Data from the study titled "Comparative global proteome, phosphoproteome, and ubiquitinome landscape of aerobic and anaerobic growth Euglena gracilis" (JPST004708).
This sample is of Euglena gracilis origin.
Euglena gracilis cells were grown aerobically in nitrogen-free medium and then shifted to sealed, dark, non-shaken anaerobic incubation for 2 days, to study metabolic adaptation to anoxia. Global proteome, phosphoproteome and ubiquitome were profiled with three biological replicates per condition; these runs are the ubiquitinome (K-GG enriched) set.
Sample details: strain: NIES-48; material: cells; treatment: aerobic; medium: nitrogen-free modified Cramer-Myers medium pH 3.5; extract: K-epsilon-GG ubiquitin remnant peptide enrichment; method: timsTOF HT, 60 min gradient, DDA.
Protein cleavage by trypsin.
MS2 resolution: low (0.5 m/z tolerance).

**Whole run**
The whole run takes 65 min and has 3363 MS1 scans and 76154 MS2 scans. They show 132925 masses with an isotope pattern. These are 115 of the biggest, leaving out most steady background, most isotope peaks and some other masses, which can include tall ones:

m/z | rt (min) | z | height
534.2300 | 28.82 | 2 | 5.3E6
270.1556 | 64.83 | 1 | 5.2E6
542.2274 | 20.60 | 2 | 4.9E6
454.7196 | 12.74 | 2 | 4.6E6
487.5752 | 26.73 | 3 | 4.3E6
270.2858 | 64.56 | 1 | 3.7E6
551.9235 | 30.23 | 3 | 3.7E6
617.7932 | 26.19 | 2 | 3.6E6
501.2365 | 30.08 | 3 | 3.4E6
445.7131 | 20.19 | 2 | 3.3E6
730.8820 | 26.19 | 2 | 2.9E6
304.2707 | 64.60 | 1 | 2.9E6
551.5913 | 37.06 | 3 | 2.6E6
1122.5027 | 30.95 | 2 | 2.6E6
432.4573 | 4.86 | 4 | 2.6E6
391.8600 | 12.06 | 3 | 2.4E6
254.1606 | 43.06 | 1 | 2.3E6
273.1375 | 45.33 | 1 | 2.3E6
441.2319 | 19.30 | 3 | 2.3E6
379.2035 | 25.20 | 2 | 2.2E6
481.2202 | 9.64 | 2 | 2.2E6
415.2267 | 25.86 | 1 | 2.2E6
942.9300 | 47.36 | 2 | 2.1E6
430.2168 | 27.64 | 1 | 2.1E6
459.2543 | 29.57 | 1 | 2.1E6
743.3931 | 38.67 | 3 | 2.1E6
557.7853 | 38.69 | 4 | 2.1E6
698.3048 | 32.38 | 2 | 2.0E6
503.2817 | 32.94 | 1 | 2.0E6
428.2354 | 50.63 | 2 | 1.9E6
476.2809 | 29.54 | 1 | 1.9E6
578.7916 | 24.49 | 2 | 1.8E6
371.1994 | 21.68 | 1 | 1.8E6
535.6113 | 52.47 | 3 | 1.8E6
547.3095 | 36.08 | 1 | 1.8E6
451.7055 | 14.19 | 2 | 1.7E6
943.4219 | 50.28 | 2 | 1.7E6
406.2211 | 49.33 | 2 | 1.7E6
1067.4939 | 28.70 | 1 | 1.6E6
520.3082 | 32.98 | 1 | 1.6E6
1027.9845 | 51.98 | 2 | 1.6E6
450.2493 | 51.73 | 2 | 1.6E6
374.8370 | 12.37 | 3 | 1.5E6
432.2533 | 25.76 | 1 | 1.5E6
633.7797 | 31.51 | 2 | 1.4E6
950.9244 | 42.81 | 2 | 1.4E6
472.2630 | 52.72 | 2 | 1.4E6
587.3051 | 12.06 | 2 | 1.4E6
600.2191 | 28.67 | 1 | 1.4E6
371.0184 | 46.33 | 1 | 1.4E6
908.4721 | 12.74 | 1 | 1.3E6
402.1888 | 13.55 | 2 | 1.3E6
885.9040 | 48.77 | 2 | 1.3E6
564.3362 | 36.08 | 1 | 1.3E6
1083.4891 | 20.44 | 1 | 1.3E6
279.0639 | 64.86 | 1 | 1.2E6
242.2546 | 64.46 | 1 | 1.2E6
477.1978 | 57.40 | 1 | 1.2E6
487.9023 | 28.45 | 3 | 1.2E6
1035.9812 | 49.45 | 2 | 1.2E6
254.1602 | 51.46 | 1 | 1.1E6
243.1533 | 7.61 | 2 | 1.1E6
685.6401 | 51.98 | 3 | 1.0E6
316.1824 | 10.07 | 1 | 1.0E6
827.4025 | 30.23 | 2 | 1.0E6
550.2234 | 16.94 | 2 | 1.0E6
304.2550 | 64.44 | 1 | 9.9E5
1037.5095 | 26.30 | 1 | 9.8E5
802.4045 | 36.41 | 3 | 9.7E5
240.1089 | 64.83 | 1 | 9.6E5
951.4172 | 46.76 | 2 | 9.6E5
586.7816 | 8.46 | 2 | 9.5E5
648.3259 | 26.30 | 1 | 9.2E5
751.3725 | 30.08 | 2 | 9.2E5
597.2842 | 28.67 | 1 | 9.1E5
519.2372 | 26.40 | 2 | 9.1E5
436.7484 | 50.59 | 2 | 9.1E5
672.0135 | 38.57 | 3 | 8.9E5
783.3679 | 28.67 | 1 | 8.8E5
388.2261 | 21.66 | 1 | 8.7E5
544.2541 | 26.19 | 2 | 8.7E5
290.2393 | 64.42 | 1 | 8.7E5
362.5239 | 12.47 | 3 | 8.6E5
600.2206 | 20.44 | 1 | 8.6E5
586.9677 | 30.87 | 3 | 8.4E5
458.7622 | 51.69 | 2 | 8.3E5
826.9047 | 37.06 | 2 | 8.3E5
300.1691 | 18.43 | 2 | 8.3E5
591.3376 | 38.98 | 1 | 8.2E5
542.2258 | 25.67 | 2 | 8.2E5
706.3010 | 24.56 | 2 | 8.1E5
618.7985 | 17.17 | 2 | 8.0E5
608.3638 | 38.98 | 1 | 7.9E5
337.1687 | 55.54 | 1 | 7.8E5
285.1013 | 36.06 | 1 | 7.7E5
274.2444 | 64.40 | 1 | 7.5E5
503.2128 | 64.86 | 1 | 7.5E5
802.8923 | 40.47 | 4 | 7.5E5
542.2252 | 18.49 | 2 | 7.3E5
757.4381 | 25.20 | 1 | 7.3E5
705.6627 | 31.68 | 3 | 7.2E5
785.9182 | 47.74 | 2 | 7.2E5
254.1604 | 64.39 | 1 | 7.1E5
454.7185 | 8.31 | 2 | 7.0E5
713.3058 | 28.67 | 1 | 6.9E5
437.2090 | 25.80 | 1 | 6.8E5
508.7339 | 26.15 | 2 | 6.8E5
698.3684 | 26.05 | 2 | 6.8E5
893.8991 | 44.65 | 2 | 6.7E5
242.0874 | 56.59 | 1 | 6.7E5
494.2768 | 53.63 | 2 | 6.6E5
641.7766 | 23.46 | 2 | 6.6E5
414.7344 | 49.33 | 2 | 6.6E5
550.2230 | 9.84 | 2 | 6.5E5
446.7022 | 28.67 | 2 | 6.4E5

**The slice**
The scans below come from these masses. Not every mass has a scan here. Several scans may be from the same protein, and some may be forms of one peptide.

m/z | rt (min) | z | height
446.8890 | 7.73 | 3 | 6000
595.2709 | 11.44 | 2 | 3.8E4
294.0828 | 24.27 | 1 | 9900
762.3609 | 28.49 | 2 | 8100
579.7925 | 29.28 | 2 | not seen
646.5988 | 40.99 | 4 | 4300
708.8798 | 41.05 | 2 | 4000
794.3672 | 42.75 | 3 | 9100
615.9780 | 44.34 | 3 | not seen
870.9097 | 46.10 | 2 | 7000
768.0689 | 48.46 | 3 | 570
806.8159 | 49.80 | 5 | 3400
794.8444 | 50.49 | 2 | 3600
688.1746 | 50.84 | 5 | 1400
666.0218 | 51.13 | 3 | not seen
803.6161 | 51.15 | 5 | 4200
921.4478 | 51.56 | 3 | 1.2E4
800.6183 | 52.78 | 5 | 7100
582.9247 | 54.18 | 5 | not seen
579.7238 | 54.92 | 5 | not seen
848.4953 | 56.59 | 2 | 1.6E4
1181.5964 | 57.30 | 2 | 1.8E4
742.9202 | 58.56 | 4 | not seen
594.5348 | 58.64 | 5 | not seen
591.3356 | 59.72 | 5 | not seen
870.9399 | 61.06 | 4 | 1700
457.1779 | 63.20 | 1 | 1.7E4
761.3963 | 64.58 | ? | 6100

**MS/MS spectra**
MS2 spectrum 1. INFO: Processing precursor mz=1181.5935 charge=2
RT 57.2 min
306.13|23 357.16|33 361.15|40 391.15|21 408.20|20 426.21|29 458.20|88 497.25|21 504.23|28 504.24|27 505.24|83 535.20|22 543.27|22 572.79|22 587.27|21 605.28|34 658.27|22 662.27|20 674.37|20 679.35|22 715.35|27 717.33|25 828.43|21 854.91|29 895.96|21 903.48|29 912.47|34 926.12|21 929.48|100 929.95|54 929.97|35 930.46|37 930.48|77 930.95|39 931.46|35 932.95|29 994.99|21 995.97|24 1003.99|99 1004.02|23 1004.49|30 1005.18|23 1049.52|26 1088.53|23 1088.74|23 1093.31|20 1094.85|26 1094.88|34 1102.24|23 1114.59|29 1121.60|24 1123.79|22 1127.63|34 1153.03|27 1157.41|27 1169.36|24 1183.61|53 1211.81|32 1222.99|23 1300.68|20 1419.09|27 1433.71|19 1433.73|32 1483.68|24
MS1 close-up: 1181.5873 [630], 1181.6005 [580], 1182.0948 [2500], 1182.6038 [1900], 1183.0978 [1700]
Candidate sequences:
#1 GLWFPNITPPAYLTGEFPADR	0.99
Source protein: Chloroplast light-harvesting complex I protein (Lhca5, A8HPC6, Euglena gracilis)
What each peak is:
b3	357.16
y3	361.15
y4	458.20
b4	504.23
y5-H2O	587.27
y5	605.28
b6	715.35
y6-NH3 or y13++	717.33
b7	828.43
b8-NH3	912.47
b8	929.48
y17++	929.95
y18++	1003.99
y20++	1153.03
y13	1433.73

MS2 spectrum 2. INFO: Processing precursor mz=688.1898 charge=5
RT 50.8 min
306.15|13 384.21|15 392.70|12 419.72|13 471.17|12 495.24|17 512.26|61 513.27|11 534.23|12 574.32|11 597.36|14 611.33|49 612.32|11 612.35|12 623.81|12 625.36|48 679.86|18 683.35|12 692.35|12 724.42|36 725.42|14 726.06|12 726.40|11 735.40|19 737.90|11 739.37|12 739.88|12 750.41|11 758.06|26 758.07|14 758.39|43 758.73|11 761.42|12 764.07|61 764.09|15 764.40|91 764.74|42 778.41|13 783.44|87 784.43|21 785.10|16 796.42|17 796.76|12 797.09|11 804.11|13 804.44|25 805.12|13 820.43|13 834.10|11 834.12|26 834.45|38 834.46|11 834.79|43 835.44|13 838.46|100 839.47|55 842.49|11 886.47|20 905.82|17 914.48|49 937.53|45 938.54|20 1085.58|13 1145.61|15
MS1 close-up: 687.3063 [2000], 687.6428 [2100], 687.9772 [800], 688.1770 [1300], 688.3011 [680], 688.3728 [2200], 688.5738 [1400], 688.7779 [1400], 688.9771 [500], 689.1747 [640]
Candidate sequences:
#1 NGRLALTGMLGLEVQRHVTGVSPLVNLVEHVK	0.90
Source protein: Chloroplast light-harvesting complex I protein (Lhca5, A8HPC6, Euglena gracilis)
What each peak is:
y5++	306.15
y7++	419.72
b5-NH3 or y4-NH3	495.24
y4 or b5	512.26
y10++	574.32
a6	597.36
y5	611.33
y5 M+1	612.32
b6	625.36
y6	724.42
y6 M+1	725.42
b22+++	764.40
b8	783.44
b8 M+1	784.43
y22+++	804.44
y7-H2O	820.43
b24+++	834.45
y7	838.46
y7 M+1	839.47
a9	886.47
b9	914.48
y8	937.53
y8 M+1	938.54
b22++	1145.61

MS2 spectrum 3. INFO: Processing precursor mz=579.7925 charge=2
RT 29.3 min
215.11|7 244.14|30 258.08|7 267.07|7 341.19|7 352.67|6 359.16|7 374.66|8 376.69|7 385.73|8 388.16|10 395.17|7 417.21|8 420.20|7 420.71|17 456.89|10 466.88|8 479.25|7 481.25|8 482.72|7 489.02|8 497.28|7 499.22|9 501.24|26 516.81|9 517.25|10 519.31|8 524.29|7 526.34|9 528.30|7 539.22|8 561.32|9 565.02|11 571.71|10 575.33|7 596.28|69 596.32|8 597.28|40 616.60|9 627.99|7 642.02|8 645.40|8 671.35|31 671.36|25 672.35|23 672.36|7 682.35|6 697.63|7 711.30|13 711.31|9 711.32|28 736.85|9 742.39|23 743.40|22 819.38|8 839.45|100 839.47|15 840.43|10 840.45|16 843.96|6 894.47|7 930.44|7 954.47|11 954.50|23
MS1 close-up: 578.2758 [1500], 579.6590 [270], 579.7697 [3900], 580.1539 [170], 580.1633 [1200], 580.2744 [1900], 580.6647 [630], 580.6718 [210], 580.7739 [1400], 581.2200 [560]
Candidate sequences:
#1 GFDPAGLAADPK	0.99
Source protein: Chloroplast light-harvesting complex I protein (Lhca5, A8HPC6, Euglena gracilis)
What each peak is:
y2	244.14
y3-H2O	341.19
y3	359.16
b4	417.21
y9++	420.20
y5	501.24
a6	517.25
y6-H2O	596.28
y7	671.35
b8-H2O	711.32
y8	742.39
y9	839.45
y10	954.50

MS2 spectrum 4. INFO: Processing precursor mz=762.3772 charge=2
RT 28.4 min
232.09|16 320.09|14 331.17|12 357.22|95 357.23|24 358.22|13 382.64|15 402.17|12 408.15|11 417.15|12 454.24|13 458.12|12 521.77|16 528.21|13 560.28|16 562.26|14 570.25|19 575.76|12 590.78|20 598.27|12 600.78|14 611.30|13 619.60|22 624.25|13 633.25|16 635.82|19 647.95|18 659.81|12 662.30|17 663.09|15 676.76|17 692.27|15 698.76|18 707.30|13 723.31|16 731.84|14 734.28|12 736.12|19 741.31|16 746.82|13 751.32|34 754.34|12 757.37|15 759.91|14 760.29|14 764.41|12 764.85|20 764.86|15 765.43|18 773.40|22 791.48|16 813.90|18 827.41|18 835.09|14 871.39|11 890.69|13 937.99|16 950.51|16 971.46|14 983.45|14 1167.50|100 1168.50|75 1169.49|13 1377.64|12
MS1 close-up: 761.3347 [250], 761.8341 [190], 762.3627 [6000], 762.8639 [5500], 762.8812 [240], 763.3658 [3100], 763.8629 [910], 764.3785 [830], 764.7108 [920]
Candidate sequences:
#1 GTADRSYPGFDPLK	0.99
Source protein: Chloroplast light-harvesting complex I protein (Lhca5, A8HPC6, Euglena gracilis)
What each peak is:
y3	357.22
y4-H2O	454.24
a6	560.28
b6-H2O	570.25
y11++	647.95
a7	723.31
b7-NH3	734.28
b7	751.32
y7	773.40
b11	1167.50
b11 M+1	1168.50
b13	1377.64

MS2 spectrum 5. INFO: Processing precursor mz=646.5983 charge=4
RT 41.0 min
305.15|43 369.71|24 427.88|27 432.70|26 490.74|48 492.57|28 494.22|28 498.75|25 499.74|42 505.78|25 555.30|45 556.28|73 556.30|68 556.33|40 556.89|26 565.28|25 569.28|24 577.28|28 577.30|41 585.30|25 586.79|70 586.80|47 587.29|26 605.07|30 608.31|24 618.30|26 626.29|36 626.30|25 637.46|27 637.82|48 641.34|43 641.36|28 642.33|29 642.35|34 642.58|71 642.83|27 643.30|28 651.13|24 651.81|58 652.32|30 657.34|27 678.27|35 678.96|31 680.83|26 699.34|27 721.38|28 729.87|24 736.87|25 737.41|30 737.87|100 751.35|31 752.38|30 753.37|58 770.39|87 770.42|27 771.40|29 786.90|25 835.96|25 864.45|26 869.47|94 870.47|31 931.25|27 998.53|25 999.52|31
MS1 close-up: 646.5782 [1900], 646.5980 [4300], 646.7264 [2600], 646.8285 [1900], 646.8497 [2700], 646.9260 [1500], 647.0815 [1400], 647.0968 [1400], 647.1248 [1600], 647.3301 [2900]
Candidate sequences:
#1 EIKNGRLAMSAMLGLEVQSHITGK	0.90
Source protein: Chloroplast light-harvesting complex I protein (Lhca5, A8HPC6, Euglena gracilis)
What each peak is:
y3	305.15
y5	555.30
y10++	556.30
y12++	641.34
b12++	651.81
b13-H2O++	699.34
b14++	736.87
y7	770.39
b8-H2O	864.45
y8	869.47
y8 M+1	870.47
y9	998.53

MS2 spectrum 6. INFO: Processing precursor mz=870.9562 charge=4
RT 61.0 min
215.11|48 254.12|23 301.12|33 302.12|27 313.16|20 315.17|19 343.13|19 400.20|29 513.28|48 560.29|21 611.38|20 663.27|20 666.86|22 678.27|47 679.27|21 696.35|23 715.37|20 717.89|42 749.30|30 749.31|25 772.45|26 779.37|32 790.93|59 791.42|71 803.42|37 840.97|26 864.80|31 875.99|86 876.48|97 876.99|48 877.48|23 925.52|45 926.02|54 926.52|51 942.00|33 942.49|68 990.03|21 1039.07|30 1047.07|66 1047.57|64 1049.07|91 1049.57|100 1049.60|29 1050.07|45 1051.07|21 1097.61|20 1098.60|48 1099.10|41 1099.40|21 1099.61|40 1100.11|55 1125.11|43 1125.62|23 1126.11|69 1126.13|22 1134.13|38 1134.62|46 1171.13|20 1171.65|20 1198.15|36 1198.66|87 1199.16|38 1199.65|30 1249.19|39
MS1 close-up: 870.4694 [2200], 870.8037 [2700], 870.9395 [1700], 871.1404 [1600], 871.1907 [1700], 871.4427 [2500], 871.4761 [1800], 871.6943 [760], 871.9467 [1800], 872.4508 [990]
Candidate sequences:
#1 GAWYEAAQNAGIGVNEVAVFTAAYGVVEVARGLK	0.90
Source protein: Chloroplast light-harvesting complex I protein (Lhca5, A8HPC6, Euglena gracilis)
What each peak is:
b3	315.17
b11++	560.29
y13++	666.86
b6	678.27
b6 M+1	679.27
b7	749.30
y7	772.45
y17++	876.48
y18++	926.02
b19-H2O++	942.00
y19++	990.03
y20++	1047.07
y22++	1125.11

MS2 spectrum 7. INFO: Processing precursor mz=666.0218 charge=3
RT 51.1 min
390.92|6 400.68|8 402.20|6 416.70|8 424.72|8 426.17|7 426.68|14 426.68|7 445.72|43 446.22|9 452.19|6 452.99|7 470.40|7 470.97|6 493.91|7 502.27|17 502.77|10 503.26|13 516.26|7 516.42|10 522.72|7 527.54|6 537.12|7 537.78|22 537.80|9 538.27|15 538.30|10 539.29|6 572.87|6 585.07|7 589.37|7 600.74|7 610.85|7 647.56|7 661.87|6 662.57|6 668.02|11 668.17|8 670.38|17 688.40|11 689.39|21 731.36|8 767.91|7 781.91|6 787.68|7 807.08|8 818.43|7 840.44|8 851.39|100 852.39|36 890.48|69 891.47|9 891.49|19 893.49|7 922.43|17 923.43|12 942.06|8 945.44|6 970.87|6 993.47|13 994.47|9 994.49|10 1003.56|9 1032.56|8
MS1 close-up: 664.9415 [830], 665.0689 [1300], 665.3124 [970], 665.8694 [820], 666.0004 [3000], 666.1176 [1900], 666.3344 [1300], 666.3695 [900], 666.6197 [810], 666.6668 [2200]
Candidate sequences:
#1 KLGFILM[Oxidation]AIAAPTEYWR	0.98
Source protein: Chloroplast light-harvesting complex I protein (Lhca5, A8HPC6, Euglena gracilis)
What each peak is:
y6++	426.17
b8++	445.72
b4	446.22
b9++	502.27
b10++	537.78
y10++	589.37
b15++	818.43
y6	851.39
y6 M+1	852.39
b8	890.48
b8 M+1	891.47
y7	922.43
y7 M+1	923.43
y8	993.47
y8 M+1	994.47
b9	1003.56

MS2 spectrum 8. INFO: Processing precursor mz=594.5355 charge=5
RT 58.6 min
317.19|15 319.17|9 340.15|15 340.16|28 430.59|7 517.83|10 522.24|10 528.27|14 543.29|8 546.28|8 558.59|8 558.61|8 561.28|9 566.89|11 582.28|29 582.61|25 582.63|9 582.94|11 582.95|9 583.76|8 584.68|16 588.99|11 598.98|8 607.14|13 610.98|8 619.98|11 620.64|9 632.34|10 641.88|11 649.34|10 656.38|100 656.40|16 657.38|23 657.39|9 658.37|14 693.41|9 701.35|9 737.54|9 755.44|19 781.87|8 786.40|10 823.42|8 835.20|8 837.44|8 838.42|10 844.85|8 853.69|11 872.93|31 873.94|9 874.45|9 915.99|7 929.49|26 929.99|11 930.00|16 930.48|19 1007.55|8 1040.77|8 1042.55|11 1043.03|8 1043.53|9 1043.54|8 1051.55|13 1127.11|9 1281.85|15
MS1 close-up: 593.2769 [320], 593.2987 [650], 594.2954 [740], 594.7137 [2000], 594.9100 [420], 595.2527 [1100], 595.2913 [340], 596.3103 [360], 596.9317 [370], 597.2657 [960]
Candidate sequences:
#1 MRVSEVFHARLSM[Oxidation]LAIVGSIVPELLGK	0.55
#2 M[Oxidation]RVSEVFHARLSMLAIVGSIVPELLGK	0.35
The doubt is over which residue is modified.
Source protein: Chloroplast light-harvesting complex I protein (Lhca5, A8HPC6, Euglena gracilis)
What each peak is (top candidate):
y3	317.19
y6	656.38
y7-H2O	737.54
y7	755.44
b14++	837.44
b15++	872.93
b16++	929.49
b18++	1007.55
b19++ or y20-H2O++	1051.55

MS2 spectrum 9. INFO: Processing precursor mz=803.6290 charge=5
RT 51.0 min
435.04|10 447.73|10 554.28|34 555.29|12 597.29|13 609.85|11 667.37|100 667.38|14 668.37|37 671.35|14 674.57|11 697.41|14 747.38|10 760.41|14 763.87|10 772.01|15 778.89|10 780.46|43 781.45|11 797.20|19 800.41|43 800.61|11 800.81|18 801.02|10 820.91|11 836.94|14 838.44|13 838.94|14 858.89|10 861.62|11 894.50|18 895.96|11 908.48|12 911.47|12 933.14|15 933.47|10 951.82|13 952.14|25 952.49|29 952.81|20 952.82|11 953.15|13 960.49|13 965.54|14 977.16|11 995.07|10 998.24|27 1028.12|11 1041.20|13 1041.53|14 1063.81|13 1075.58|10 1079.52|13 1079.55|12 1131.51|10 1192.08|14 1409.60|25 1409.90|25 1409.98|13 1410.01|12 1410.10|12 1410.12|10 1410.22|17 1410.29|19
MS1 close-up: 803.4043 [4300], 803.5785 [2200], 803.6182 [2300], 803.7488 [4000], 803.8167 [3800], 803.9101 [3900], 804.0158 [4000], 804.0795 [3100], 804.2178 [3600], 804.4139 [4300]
Candidate sequences:
#1 AAEIKNGRLAM[Oxidation]IGMFGLEVQNHVTAQGPVANLIEHLR	0.75
#2 AAEIKNGRLAMIGM[Oxidation]FGLEVQNHVTAQGPVANLIEHLR	0.15
The doubt is over which residue is modified.
Source protein: Chloroplast light-harvesting complex I protein (Lhca5, A8HPC6, Euglena gracilis)
What each peak is (top candidate):
y7++	447.73
y4	554.28
y4 M+1	555.29
y11++	609.85
y5	667.37
b13++	671.35
y6	780.46
y6 M+1	781.45
b16++	838.94
y7	894.50
b18++	960.49
y8	965.54

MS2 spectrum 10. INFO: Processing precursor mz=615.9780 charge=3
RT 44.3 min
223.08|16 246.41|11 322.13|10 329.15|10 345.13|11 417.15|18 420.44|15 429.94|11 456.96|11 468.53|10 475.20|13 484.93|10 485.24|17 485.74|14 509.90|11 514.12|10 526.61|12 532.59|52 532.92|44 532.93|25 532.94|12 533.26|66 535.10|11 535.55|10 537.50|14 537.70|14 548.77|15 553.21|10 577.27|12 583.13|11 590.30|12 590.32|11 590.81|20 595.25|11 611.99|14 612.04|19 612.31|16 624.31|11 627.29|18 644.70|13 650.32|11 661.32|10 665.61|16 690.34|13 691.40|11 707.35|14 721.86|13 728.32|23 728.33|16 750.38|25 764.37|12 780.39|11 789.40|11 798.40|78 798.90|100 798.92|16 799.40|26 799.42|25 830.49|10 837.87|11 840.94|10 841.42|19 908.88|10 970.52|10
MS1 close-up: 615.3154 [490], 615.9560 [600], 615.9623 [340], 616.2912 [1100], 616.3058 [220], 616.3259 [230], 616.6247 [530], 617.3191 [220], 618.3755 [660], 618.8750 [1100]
Candidate sequences:
#1 SYPGFDPLKLTTDYTK	0.99
Source protein: Chloroplast light-harvesting complex I protein (Lhca5, A8HPC6, Euglena gracilis)
What each peak is:
a2	223.08
y8++	485.24
y14+++	532.59
y10++	590.30
y5	627.29
y6	728.32
b7	764.37
y14++	798.90
y7	841.42

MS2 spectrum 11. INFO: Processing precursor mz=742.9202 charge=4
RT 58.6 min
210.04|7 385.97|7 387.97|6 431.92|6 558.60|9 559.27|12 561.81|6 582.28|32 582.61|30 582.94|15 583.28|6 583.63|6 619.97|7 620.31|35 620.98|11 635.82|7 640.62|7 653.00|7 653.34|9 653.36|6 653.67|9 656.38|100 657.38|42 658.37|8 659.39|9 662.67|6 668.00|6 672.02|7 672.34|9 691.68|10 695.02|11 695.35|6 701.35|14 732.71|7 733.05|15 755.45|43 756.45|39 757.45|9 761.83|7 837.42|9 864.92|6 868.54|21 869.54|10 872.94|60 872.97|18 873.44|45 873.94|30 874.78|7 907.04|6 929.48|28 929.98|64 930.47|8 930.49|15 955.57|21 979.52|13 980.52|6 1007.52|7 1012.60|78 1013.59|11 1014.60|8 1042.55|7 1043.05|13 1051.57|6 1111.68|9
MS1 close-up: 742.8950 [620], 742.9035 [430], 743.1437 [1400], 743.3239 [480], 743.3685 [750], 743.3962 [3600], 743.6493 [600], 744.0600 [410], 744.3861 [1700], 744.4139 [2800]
Candidate sequences:
#1 M[Oxidation]RVSEVFHARLSMLAIVGSIVPELLGK	0.60
#2 MRVSEVFHARLSM[Oxidation]LAIVGSIVPELLGK	0.30
The doubt is over which residue is modified.
Source protein: Chloroplast light-harvesting complex I protein (Lhca5, A8HPC6, Euglena gracilis)
What each peak is (top candidate):
b14+++	558.60
y5	559.27
b15+++	582.28
b16+++	620.31
b17+++	653.34
y6	656.38
y6 M+1	657.38
b18+++ or b11++	672.34
b6-NH3 or b19+++	701.35
y7	755.45
b14++ or a7	837.42
y8	868.54
y8 M+1	869.54
b15++	872.94
b16++	929.98
y9	955.57
b17++	979.52
b18++	1007.52
y10	1012.60
y10 M+1	1013.59
y11	1111.68

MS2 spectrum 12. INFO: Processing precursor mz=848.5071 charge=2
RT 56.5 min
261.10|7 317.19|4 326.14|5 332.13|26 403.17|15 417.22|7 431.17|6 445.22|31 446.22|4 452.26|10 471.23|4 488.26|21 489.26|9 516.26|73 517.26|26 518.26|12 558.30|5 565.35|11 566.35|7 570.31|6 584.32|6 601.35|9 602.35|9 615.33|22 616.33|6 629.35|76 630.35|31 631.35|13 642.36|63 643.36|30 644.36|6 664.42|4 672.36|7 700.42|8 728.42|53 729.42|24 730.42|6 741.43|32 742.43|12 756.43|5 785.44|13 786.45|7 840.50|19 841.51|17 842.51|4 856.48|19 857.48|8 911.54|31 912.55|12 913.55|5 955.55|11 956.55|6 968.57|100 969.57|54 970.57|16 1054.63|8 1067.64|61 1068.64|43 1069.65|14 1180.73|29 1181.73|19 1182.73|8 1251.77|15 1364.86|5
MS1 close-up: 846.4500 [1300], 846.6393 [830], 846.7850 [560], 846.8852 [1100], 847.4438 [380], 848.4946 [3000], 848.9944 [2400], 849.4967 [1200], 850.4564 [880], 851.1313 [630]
Candidate sequences:
#1 LAM[Oxidation]LAIVGAVVPDILGK	0.99
Source protein: Chloroplast light-harvesting complex I protein (Lhca5, A8HPC6, Euglena gracilis)
What each peak is:
y3	317.19
b3	332.13
a4	417.22
b4	445.22
b4 M+1	446.22
a5	488.26
b5	516.26
b5 M+1	517.26
a6	601.35
b6	629.35
b6 M+1	630.35
y6	642.36
y6 M+1	643.36
a7	700.42
b7	728.42
b7 M+1	729.42
y7	741.43
y7 M+1	742.43
y15++	756.43
b8	785.44
b8 M+1	786.45
y8	840.50
b9	856.48
b9 M+1	857.48
y9	911.54
y9 M+1	912.55
b10	955.55
b10 M+1	956.55
y10	968.57
y10 M+1	969.57
b11	1054.63
y11	1067.64
y11 M+1	1068.64
y12	1180.73
y12 M+1	1181.73
y13	1251.77
y14	1364.86

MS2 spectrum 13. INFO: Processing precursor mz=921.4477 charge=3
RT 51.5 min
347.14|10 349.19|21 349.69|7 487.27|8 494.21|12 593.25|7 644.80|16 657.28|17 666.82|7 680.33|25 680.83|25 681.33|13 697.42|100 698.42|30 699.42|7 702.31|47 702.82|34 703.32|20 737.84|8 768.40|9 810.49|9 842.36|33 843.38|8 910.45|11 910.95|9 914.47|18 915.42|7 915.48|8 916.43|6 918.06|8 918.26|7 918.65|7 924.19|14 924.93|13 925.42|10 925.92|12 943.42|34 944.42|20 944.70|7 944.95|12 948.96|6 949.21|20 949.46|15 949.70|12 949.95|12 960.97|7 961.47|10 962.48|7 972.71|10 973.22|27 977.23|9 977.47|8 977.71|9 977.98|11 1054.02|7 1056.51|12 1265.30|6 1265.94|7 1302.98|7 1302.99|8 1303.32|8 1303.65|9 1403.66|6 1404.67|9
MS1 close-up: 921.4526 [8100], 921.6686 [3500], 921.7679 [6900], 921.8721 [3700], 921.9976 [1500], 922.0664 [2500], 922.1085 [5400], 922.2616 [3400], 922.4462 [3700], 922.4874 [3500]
Candidate sequences:
#1 VDRPLWFPGGYAPSYLTGQYFGDR	0.90
Source protein: Chloroplast light-harvesting complex I protein (Lhca5, A8HPC6, Euglena gracilis)
What each peak is:
y3	347.14
y4	494.21
b11++	644.80
y5	657.28
b12++	680.83
y12++	702.31
y13++	737.84
y6-NH3	768.40
y14-H2O++	810.49
y7	842.36
y7 M+1	843.38
b16++	910.45
b7	914.47
b7 M+1	915.42
y17++	924.93
y8	943.42
y8 M+1	944.42
b17++	961.47
b19++	1054.02
y9	1056.51
y12	1403.66

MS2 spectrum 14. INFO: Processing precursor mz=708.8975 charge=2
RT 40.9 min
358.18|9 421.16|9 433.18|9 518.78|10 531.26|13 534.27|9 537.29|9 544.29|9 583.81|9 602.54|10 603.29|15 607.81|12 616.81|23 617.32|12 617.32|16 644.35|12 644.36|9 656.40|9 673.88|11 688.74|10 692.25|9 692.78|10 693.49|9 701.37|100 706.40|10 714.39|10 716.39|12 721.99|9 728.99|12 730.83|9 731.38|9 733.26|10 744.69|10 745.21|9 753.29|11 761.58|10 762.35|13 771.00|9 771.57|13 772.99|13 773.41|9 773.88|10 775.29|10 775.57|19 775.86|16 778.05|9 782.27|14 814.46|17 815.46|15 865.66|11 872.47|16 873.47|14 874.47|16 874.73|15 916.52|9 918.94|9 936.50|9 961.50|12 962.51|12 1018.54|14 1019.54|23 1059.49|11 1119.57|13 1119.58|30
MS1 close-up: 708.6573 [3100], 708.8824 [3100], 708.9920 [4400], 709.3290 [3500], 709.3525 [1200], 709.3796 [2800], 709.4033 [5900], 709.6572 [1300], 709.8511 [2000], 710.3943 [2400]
Candidate sequences:
#1 LALTGM[Oxidation]LGLEVQR	0.99
Source protein: Chloroplast light-harvesting complex I protein (Lhca5, A8HPC6, Euglena gracilis)
What each peak is:
y4	531.26
b6	603.29
y11++	616.81
y5	644.35
y6	701.37
b7	716.39
b8	773.41
y7	814.46
y8	961.50
y9	1018.54
y10	1119.58

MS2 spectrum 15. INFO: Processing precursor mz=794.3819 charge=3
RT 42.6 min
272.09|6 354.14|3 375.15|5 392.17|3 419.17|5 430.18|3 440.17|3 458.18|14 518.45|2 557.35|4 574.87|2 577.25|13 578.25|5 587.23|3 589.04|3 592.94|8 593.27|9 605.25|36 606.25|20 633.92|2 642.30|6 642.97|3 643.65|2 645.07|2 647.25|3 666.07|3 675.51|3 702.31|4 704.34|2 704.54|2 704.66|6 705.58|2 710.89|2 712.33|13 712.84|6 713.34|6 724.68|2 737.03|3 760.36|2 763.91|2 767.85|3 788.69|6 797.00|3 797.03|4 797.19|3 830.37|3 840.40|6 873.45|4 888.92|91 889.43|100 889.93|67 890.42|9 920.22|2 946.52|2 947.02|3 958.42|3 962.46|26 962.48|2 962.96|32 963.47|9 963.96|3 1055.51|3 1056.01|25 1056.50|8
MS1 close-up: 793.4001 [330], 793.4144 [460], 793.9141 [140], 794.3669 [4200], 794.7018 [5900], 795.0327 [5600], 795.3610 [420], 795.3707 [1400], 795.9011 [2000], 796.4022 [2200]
Candidate sequences:
#1 DGVWFPGAQPPAHLTGEYPADR	0.90
Source protein: Chloroplast light-harvesting complex I protein (Lhca5, A8HPC6, Euglena gracilis)
What each peak is:
y4 or b4	458.18
b11++ or a5	577.25
y17+++	593.27
b5	605.25
b6	702.31
y13++	712.33
b8	830.37
y16++	840.40
y17++	889.43
b9	958.42
y18++ or b18++	962.46
y19++	1056.01

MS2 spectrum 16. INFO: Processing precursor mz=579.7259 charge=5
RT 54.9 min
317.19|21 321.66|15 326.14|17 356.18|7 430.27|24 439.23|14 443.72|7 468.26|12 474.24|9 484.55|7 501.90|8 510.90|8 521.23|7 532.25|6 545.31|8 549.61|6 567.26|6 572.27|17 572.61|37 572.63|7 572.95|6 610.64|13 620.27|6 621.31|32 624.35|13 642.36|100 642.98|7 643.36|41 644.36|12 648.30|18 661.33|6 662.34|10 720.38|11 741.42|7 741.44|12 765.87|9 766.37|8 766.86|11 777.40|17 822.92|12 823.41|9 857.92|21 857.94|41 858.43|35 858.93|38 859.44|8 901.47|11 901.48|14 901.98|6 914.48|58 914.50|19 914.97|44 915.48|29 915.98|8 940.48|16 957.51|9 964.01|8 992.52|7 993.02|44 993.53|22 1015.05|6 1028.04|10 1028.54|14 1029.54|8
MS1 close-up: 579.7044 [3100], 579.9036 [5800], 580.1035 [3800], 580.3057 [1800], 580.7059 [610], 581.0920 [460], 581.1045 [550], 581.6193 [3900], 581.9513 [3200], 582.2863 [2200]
Relative to scan 12, this peptide measures about 1198.59 Da heavier. Recurring here: scan 12's y3, y6 and y7.
Candidate sequences:
#1 MRVSEVYHGRLAMLAIVGAVVPDILGK	0.99
Source protein: Chloroplast light-harvesting complex I protein (Lhca5, A8HPC6, Euglena gracilis)
What each peak is:
y3	317.19
y6++	321.66
y4	430.27
b4	474.24
b8++	501.90
y5	545.31
b15+++	572.61
y6-H2O	624.35
y6	642.36
b18+++	662.34
y7	741.44
b13++	765.87
y8-NH3	823.41
b15++	857.94
b16++	914.48
b17++	964.01
b18++	993.02
b19++	1028.54

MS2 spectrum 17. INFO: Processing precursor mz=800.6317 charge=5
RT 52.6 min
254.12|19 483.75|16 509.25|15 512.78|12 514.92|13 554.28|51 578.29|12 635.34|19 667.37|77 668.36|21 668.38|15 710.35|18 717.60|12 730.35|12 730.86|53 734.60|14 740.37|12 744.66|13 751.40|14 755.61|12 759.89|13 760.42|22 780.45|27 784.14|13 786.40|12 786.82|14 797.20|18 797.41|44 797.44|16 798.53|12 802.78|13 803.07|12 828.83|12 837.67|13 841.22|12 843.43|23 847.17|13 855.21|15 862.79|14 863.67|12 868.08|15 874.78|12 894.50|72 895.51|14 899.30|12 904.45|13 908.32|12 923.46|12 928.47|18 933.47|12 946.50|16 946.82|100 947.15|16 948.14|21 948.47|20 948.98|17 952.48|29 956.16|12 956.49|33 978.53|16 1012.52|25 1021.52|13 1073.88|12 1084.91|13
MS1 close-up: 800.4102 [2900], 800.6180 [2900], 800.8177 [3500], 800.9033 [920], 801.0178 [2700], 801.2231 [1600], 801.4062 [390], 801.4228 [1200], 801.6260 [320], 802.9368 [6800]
Candidate sequences:
#1 AAEIKNGRLAMIGMFGLEVQNHVTAQGPVANLIEHLR at M+1	0.65
#2 AAEIKN[Deamidated]GRLAMIGMFGLEVQNHVTAQGPVANLIEHLR	0.10
#3 AAEIKNGRLAMIGMFGLEVQNHVTAQGPVAN[Deamidated]LIEHLR	0.05
Source protein: Chloroplast light-harvesting complex I protein (Lhca5, A8HPC6, Euglena gracilis), if the peptide is right
What each peak is (top candidate):
b3-H2O	254.12
b10++	512.78
y4	554.28
b11++	578.29
y5	667.37
y5 M+1	668.36
y6	780.45
y7	894.50
y7 M+1	895.51
b27+++	946.82
y8-NH3 or y26+++	948.47

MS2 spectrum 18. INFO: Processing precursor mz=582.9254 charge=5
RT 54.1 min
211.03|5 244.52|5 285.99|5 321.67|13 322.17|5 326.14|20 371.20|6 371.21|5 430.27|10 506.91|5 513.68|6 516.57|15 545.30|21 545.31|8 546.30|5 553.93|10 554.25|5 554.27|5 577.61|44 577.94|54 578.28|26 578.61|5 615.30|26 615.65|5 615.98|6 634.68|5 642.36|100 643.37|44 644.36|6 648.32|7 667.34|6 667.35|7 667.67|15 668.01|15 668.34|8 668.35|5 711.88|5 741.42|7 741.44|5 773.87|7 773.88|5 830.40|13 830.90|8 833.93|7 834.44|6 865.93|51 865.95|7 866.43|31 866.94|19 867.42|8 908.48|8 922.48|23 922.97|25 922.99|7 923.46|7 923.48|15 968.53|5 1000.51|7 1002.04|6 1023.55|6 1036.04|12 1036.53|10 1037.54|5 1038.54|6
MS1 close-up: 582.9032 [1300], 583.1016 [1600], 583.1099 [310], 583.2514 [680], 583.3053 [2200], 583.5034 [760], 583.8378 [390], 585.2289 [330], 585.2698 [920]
Against scan 16, the neutral mass is about 16.00 Da heavier. The peaks in common include scan 16's y4, y5, y6, y6++ and y7. Shifted by that mass, divided by the ion's charge: scan 16's b13++ to 773.87, b15++ to 865.93, b15+++ to 577.94, b16++ to 922.97, b18+++ to 667.67.
Candidate sequences:
#1 MRVSEVYHGRLAM[Oxidation]LAIVGAVVPDILGK	0.75
#2 M[Oxidation]RVSEVYHGRLAMLAIVGAVVPDILGK	0.25
The doubt is over which residue is modified.
Source protein: Chloroplast light-harvesting complex I protein (Lhca5, A8HPC6, Euglena gracilis)
What each peak is (top candidate):
y6++	321.67
y4	430.27
b13+++	516.57
y5	545.30
b15+++	577.94
y6	642.36
y6 M+1	643.37
b18+++	667.67
y7	741.42
b13++	773.87
b14++	830.40
b15++	865.93
b16++	922.97
y10	968.53
b18++	1000.51
y20++	1023.55
b19++	1036.04

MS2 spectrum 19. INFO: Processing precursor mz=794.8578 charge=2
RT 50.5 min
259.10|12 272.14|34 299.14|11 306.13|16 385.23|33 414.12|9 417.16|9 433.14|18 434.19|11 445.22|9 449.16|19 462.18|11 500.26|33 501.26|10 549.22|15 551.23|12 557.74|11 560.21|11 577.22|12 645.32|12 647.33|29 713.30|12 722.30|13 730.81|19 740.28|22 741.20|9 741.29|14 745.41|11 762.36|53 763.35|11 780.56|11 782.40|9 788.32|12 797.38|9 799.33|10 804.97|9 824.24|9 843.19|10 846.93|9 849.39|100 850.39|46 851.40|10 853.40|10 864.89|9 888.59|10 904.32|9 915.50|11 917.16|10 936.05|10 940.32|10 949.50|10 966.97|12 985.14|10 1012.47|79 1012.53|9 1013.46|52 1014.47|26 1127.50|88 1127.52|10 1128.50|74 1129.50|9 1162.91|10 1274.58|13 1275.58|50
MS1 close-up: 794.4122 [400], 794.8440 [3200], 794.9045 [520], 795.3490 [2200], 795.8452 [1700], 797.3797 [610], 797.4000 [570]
Candidate sequences:
#1 GAWFDYSDFDLPR	0.99
Source protein: Chloroplast light-harvesting complex I protein (Lhca5, A8HPC6, Euglena gracilis)
What each peak is:
y2	272.14
y3	385.23
b4	462.18
y4	500.26
y4 M+1	501.26
a5	549.22
b5	577.22
y5	647.33
b6-H2O	722.30
y11++	730.81
b6	740.28
b6 M+1	741.20
y6	762.36
y6 M+1	763.35
a7	799.33
y7	849.39
y7 M+1	850.39
y8	1012.47
y9	1127.50
y10	1274.58

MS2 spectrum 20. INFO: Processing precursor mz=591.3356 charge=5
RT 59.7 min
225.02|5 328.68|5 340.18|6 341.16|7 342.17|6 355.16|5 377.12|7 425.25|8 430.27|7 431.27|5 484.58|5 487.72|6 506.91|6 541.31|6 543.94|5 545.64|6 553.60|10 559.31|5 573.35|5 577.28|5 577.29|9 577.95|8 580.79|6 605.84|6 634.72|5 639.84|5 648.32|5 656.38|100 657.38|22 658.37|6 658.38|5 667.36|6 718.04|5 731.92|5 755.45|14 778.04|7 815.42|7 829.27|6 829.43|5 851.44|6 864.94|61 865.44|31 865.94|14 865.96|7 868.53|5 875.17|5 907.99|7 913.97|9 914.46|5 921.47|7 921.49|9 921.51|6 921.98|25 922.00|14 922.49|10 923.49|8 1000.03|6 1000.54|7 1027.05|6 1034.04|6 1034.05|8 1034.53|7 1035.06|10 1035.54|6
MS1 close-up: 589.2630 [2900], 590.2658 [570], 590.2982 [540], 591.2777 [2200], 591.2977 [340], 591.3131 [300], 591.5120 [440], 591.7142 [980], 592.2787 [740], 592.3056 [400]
Candidate sequences:
#1 MRVSEVFHARLSMLAIVGSIVPELLGK	0.90
Source protein: Chloroplast light-harvesting complex I protein (Lhca5, A8HPC6, Euglena gracilis)
What each peak is:
b7++	425.25
y4	430.27
y5-H2O	541.31
b14+++	553.60
y5	559.31
b15+++	577.29
y6	656.38
y6 M+1	657.38
y7	755.45
b14++	829.43
b15++	864.94
y8	868.53
b16++	921.98

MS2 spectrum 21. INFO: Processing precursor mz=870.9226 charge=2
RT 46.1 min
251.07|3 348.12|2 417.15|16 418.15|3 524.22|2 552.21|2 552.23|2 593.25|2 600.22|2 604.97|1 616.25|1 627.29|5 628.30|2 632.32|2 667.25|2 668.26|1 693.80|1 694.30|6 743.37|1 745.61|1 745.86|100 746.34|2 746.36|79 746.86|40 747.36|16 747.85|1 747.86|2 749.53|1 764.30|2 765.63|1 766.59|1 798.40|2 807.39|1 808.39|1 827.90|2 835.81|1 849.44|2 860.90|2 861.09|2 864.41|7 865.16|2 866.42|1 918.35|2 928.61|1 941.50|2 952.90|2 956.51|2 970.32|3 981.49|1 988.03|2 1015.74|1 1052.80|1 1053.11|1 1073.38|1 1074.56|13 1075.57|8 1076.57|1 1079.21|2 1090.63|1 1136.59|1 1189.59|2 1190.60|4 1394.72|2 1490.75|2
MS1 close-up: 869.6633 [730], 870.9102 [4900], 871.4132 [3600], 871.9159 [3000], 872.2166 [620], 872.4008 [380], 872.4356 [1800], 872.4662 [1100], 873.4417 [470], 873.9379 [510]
Candidate sequences:
#1 SYPGFDPLGLTTEDTK	0.99
Source protein: Chloroplast light-harvesting complex I protein (Lhca5, A8HPC6, Euglena gracilis)
What each peak is:
b2	251.07
a5	524.22
b5	552.23
y5	593.25
y6	694.30
y14++	745.86
a8	849.44
y8	864.41
y10	1074.56
y10 M+1	1075.57
y11	1189.59
y14	1490.75

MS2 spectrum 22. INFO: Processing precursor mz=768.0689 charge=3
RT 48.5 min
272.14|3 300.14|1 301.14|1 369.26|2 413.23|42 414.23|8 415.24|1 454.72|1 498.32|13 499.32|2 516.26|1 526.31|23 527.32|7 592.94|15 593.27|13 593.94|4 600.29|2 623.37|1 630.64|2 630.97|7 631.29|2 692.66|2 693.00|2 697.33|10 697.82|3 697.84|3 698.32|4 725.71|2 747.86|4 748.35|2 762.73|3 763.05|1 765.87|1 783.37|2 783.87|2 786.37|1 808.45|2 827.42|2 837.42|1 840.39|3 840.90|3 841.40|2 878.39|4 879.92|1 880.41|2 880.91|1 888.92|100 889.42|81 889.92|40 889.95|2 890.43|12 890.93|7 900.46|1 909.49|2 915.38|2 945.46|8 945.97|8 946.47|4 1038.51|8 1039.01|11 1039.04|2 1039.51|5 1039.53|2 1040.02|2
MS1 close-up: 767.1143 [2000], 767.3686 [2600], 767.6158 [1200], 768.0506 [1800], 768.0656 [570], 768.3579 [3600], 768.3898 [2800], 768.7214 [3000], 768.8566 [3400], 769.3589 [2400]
Candidate sequences:
#1 LLWIPNATPPAHLTGEFPGDR	0.99
Source protein: Chloroplast light-harvesting complex I protein (Lhca5, A8HPC6, Euglena gracilis)
What each peak is:
y2-H2O	272.14
b3	413.23
b3 M+1	414.23
a4	498.32
b4	526.31
b4 M+1	527.32
y17+++	592.94
y18+++	630.97
y19+++	693.00
y13++	697.33
y14++	747.86
y16++	840.39
y8	878.39
y17++	888.92
y18++	945.46
y19++	1039.01

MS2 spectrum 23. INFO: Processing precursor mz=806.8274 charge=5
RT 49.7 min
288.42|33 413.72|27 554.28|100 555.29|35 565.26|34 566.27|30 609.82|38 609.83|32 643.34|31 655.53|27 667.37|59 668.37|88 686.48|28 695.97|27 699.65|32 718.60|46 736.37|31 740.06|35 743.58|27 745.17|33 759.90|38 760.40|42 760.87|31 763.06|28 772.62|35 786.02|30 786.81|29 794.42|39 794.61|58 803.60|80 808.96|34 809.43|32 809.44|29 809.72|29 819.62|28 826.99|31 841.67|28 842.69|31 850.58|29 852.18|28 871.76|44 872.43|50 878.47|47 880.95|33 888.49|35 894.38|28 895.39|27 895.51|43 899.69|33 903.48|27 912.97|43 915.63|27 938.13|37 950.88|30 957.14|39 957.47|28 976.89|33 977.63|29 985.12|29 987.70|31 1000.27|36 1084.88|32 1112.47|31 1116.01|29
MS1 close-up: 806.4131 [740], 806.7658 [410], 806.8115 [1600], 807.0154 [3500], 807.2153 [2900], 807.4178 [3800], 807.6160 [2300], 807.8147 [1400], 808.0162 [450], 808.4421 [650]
Candidate sequences:
#1 AAEIKNGRLAM[Oxidation]IGM[Oxidation]FGLEVQNHVTAQGPVANLIEHLR	0.90
Source protein: Chloroplast light-harvesting complex I protein (Lhca5, A8HPC6, Euglena gracilis)
What each peak is:
y2	288.42
y4	554.28
y4 M+1	555.29
y5	667.37
y19+++	699.65
b14++	745.17
y15++ or b15-H2O++	809.44
y7	894.38
b17++	903.48
b27+++	957.47

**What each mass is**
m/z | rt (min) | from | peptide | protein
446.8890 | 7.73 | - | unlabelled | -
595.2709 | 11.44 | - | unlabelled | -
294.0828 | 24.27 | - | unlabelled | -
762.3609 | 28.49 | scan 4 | GTADRSYPGFDPLK | Lhca5
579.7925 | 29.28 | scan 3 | GFDPAGLAADPK | Lhca5
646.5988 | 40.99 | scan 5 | EIKNGRLAMSAMLGLEVQSHITGK | Lhca5
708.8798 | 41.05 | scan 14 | LALTGM[Oxidation]LGLEVQR | Lhca5
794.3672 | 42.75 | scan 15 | DGVWFPGAQPPAHLTGEYPADR | Lhca5
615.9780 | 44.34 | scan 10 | SYPGFDPLKLTTDYTK | Lhca5
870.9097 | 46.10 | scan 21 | SYPGFDPLGLTTEDTK | Lhca5
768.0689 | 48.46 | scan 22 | LLWIPNATPPAHLTGEFPGDR | Lhca5
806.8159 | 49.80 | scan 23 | AAEIKNGRLAM[Oxidation]IGM[Oxidation]FGLEVQNHVTAQGPVANLIEHLR | Lhca5
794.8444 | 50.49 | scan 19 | GAWFDYSDFDLPR | Lhca5
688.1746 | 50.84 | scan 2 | NGRLALTGMLGLEVQRHVTGVSPLVNLVEHVK | Lhca5
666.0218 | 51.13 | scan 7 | KLGFILM[Oxidation]AIAAPTEYWR | Lhca5
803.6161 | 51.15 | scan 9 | AAEIKNGRLAM[Oxidation]IGMFGLEVQNHVTAQGPVANLIEHLR (site uncertain) | Lhca5
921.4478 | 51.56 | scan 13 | VDRPLWFPGGYAPSYLTGQYFGDR | Lhca5
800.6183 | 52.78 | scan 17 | AAEIKNGRLAMIGMFGLEVQNHVTAQGPVANLIEHLR at M+1 (uncertain) | Lhca5, if the peptide is right
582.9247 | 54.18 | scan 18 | MRVSEVYHGRLAM[Oxidation]LAIVGAVVPDILGK (site uncertain) | Lhca5
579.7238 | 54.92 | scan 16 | MRVSEVYHGRLAMLAIVGAVVPDILGK | Lhca5
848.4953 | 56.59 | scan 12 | LAM[Oxidation]LAIVGAVVPDILGK | Lhca5
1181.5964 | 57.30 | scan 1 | GLWFPNITPPAYLTGEFPADR | Lhca5
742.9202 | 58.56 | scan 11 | M[Oxidation]RVSEVFHARLSMLAIVGSIVPELLGK (site uncertain) | Lhca5
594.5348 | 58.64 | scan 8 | MRVSEVFHARLSM[Oxidation]LAIVGSIVPELLGK (site uncertain) | Lhca5
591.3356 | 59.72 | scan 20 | MRVSEVFHARLSMLAIVGSIVPELLGK | Lhca5
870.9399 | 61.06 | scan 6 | GAWYEAAQNAGIGVNEVAVFTAAYGVVEVARGLK | Lhca5
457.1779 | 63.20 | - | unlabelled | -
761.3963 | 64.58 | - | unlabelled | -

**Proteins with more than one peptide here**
- Scans 1, 2, 3, 4, 5, 6, 7, 8, 9, 10, 11, 12, 13, 14, 15, 16, 18, 19, 20, 21, 22 and 23: 18 peptides of Chloroplast light-harvesting complex I protein (Lhca5, A8HPC6, Euglena gracilis). These scans cover residues 9-29, 74-86, 118-133, 136-159, 193-228, 233-293, 322-353, 380-401, 418-444, 458-474, 484-504, 564-584 and 689-725 of its 926 residues. Scan 17 may belong here too.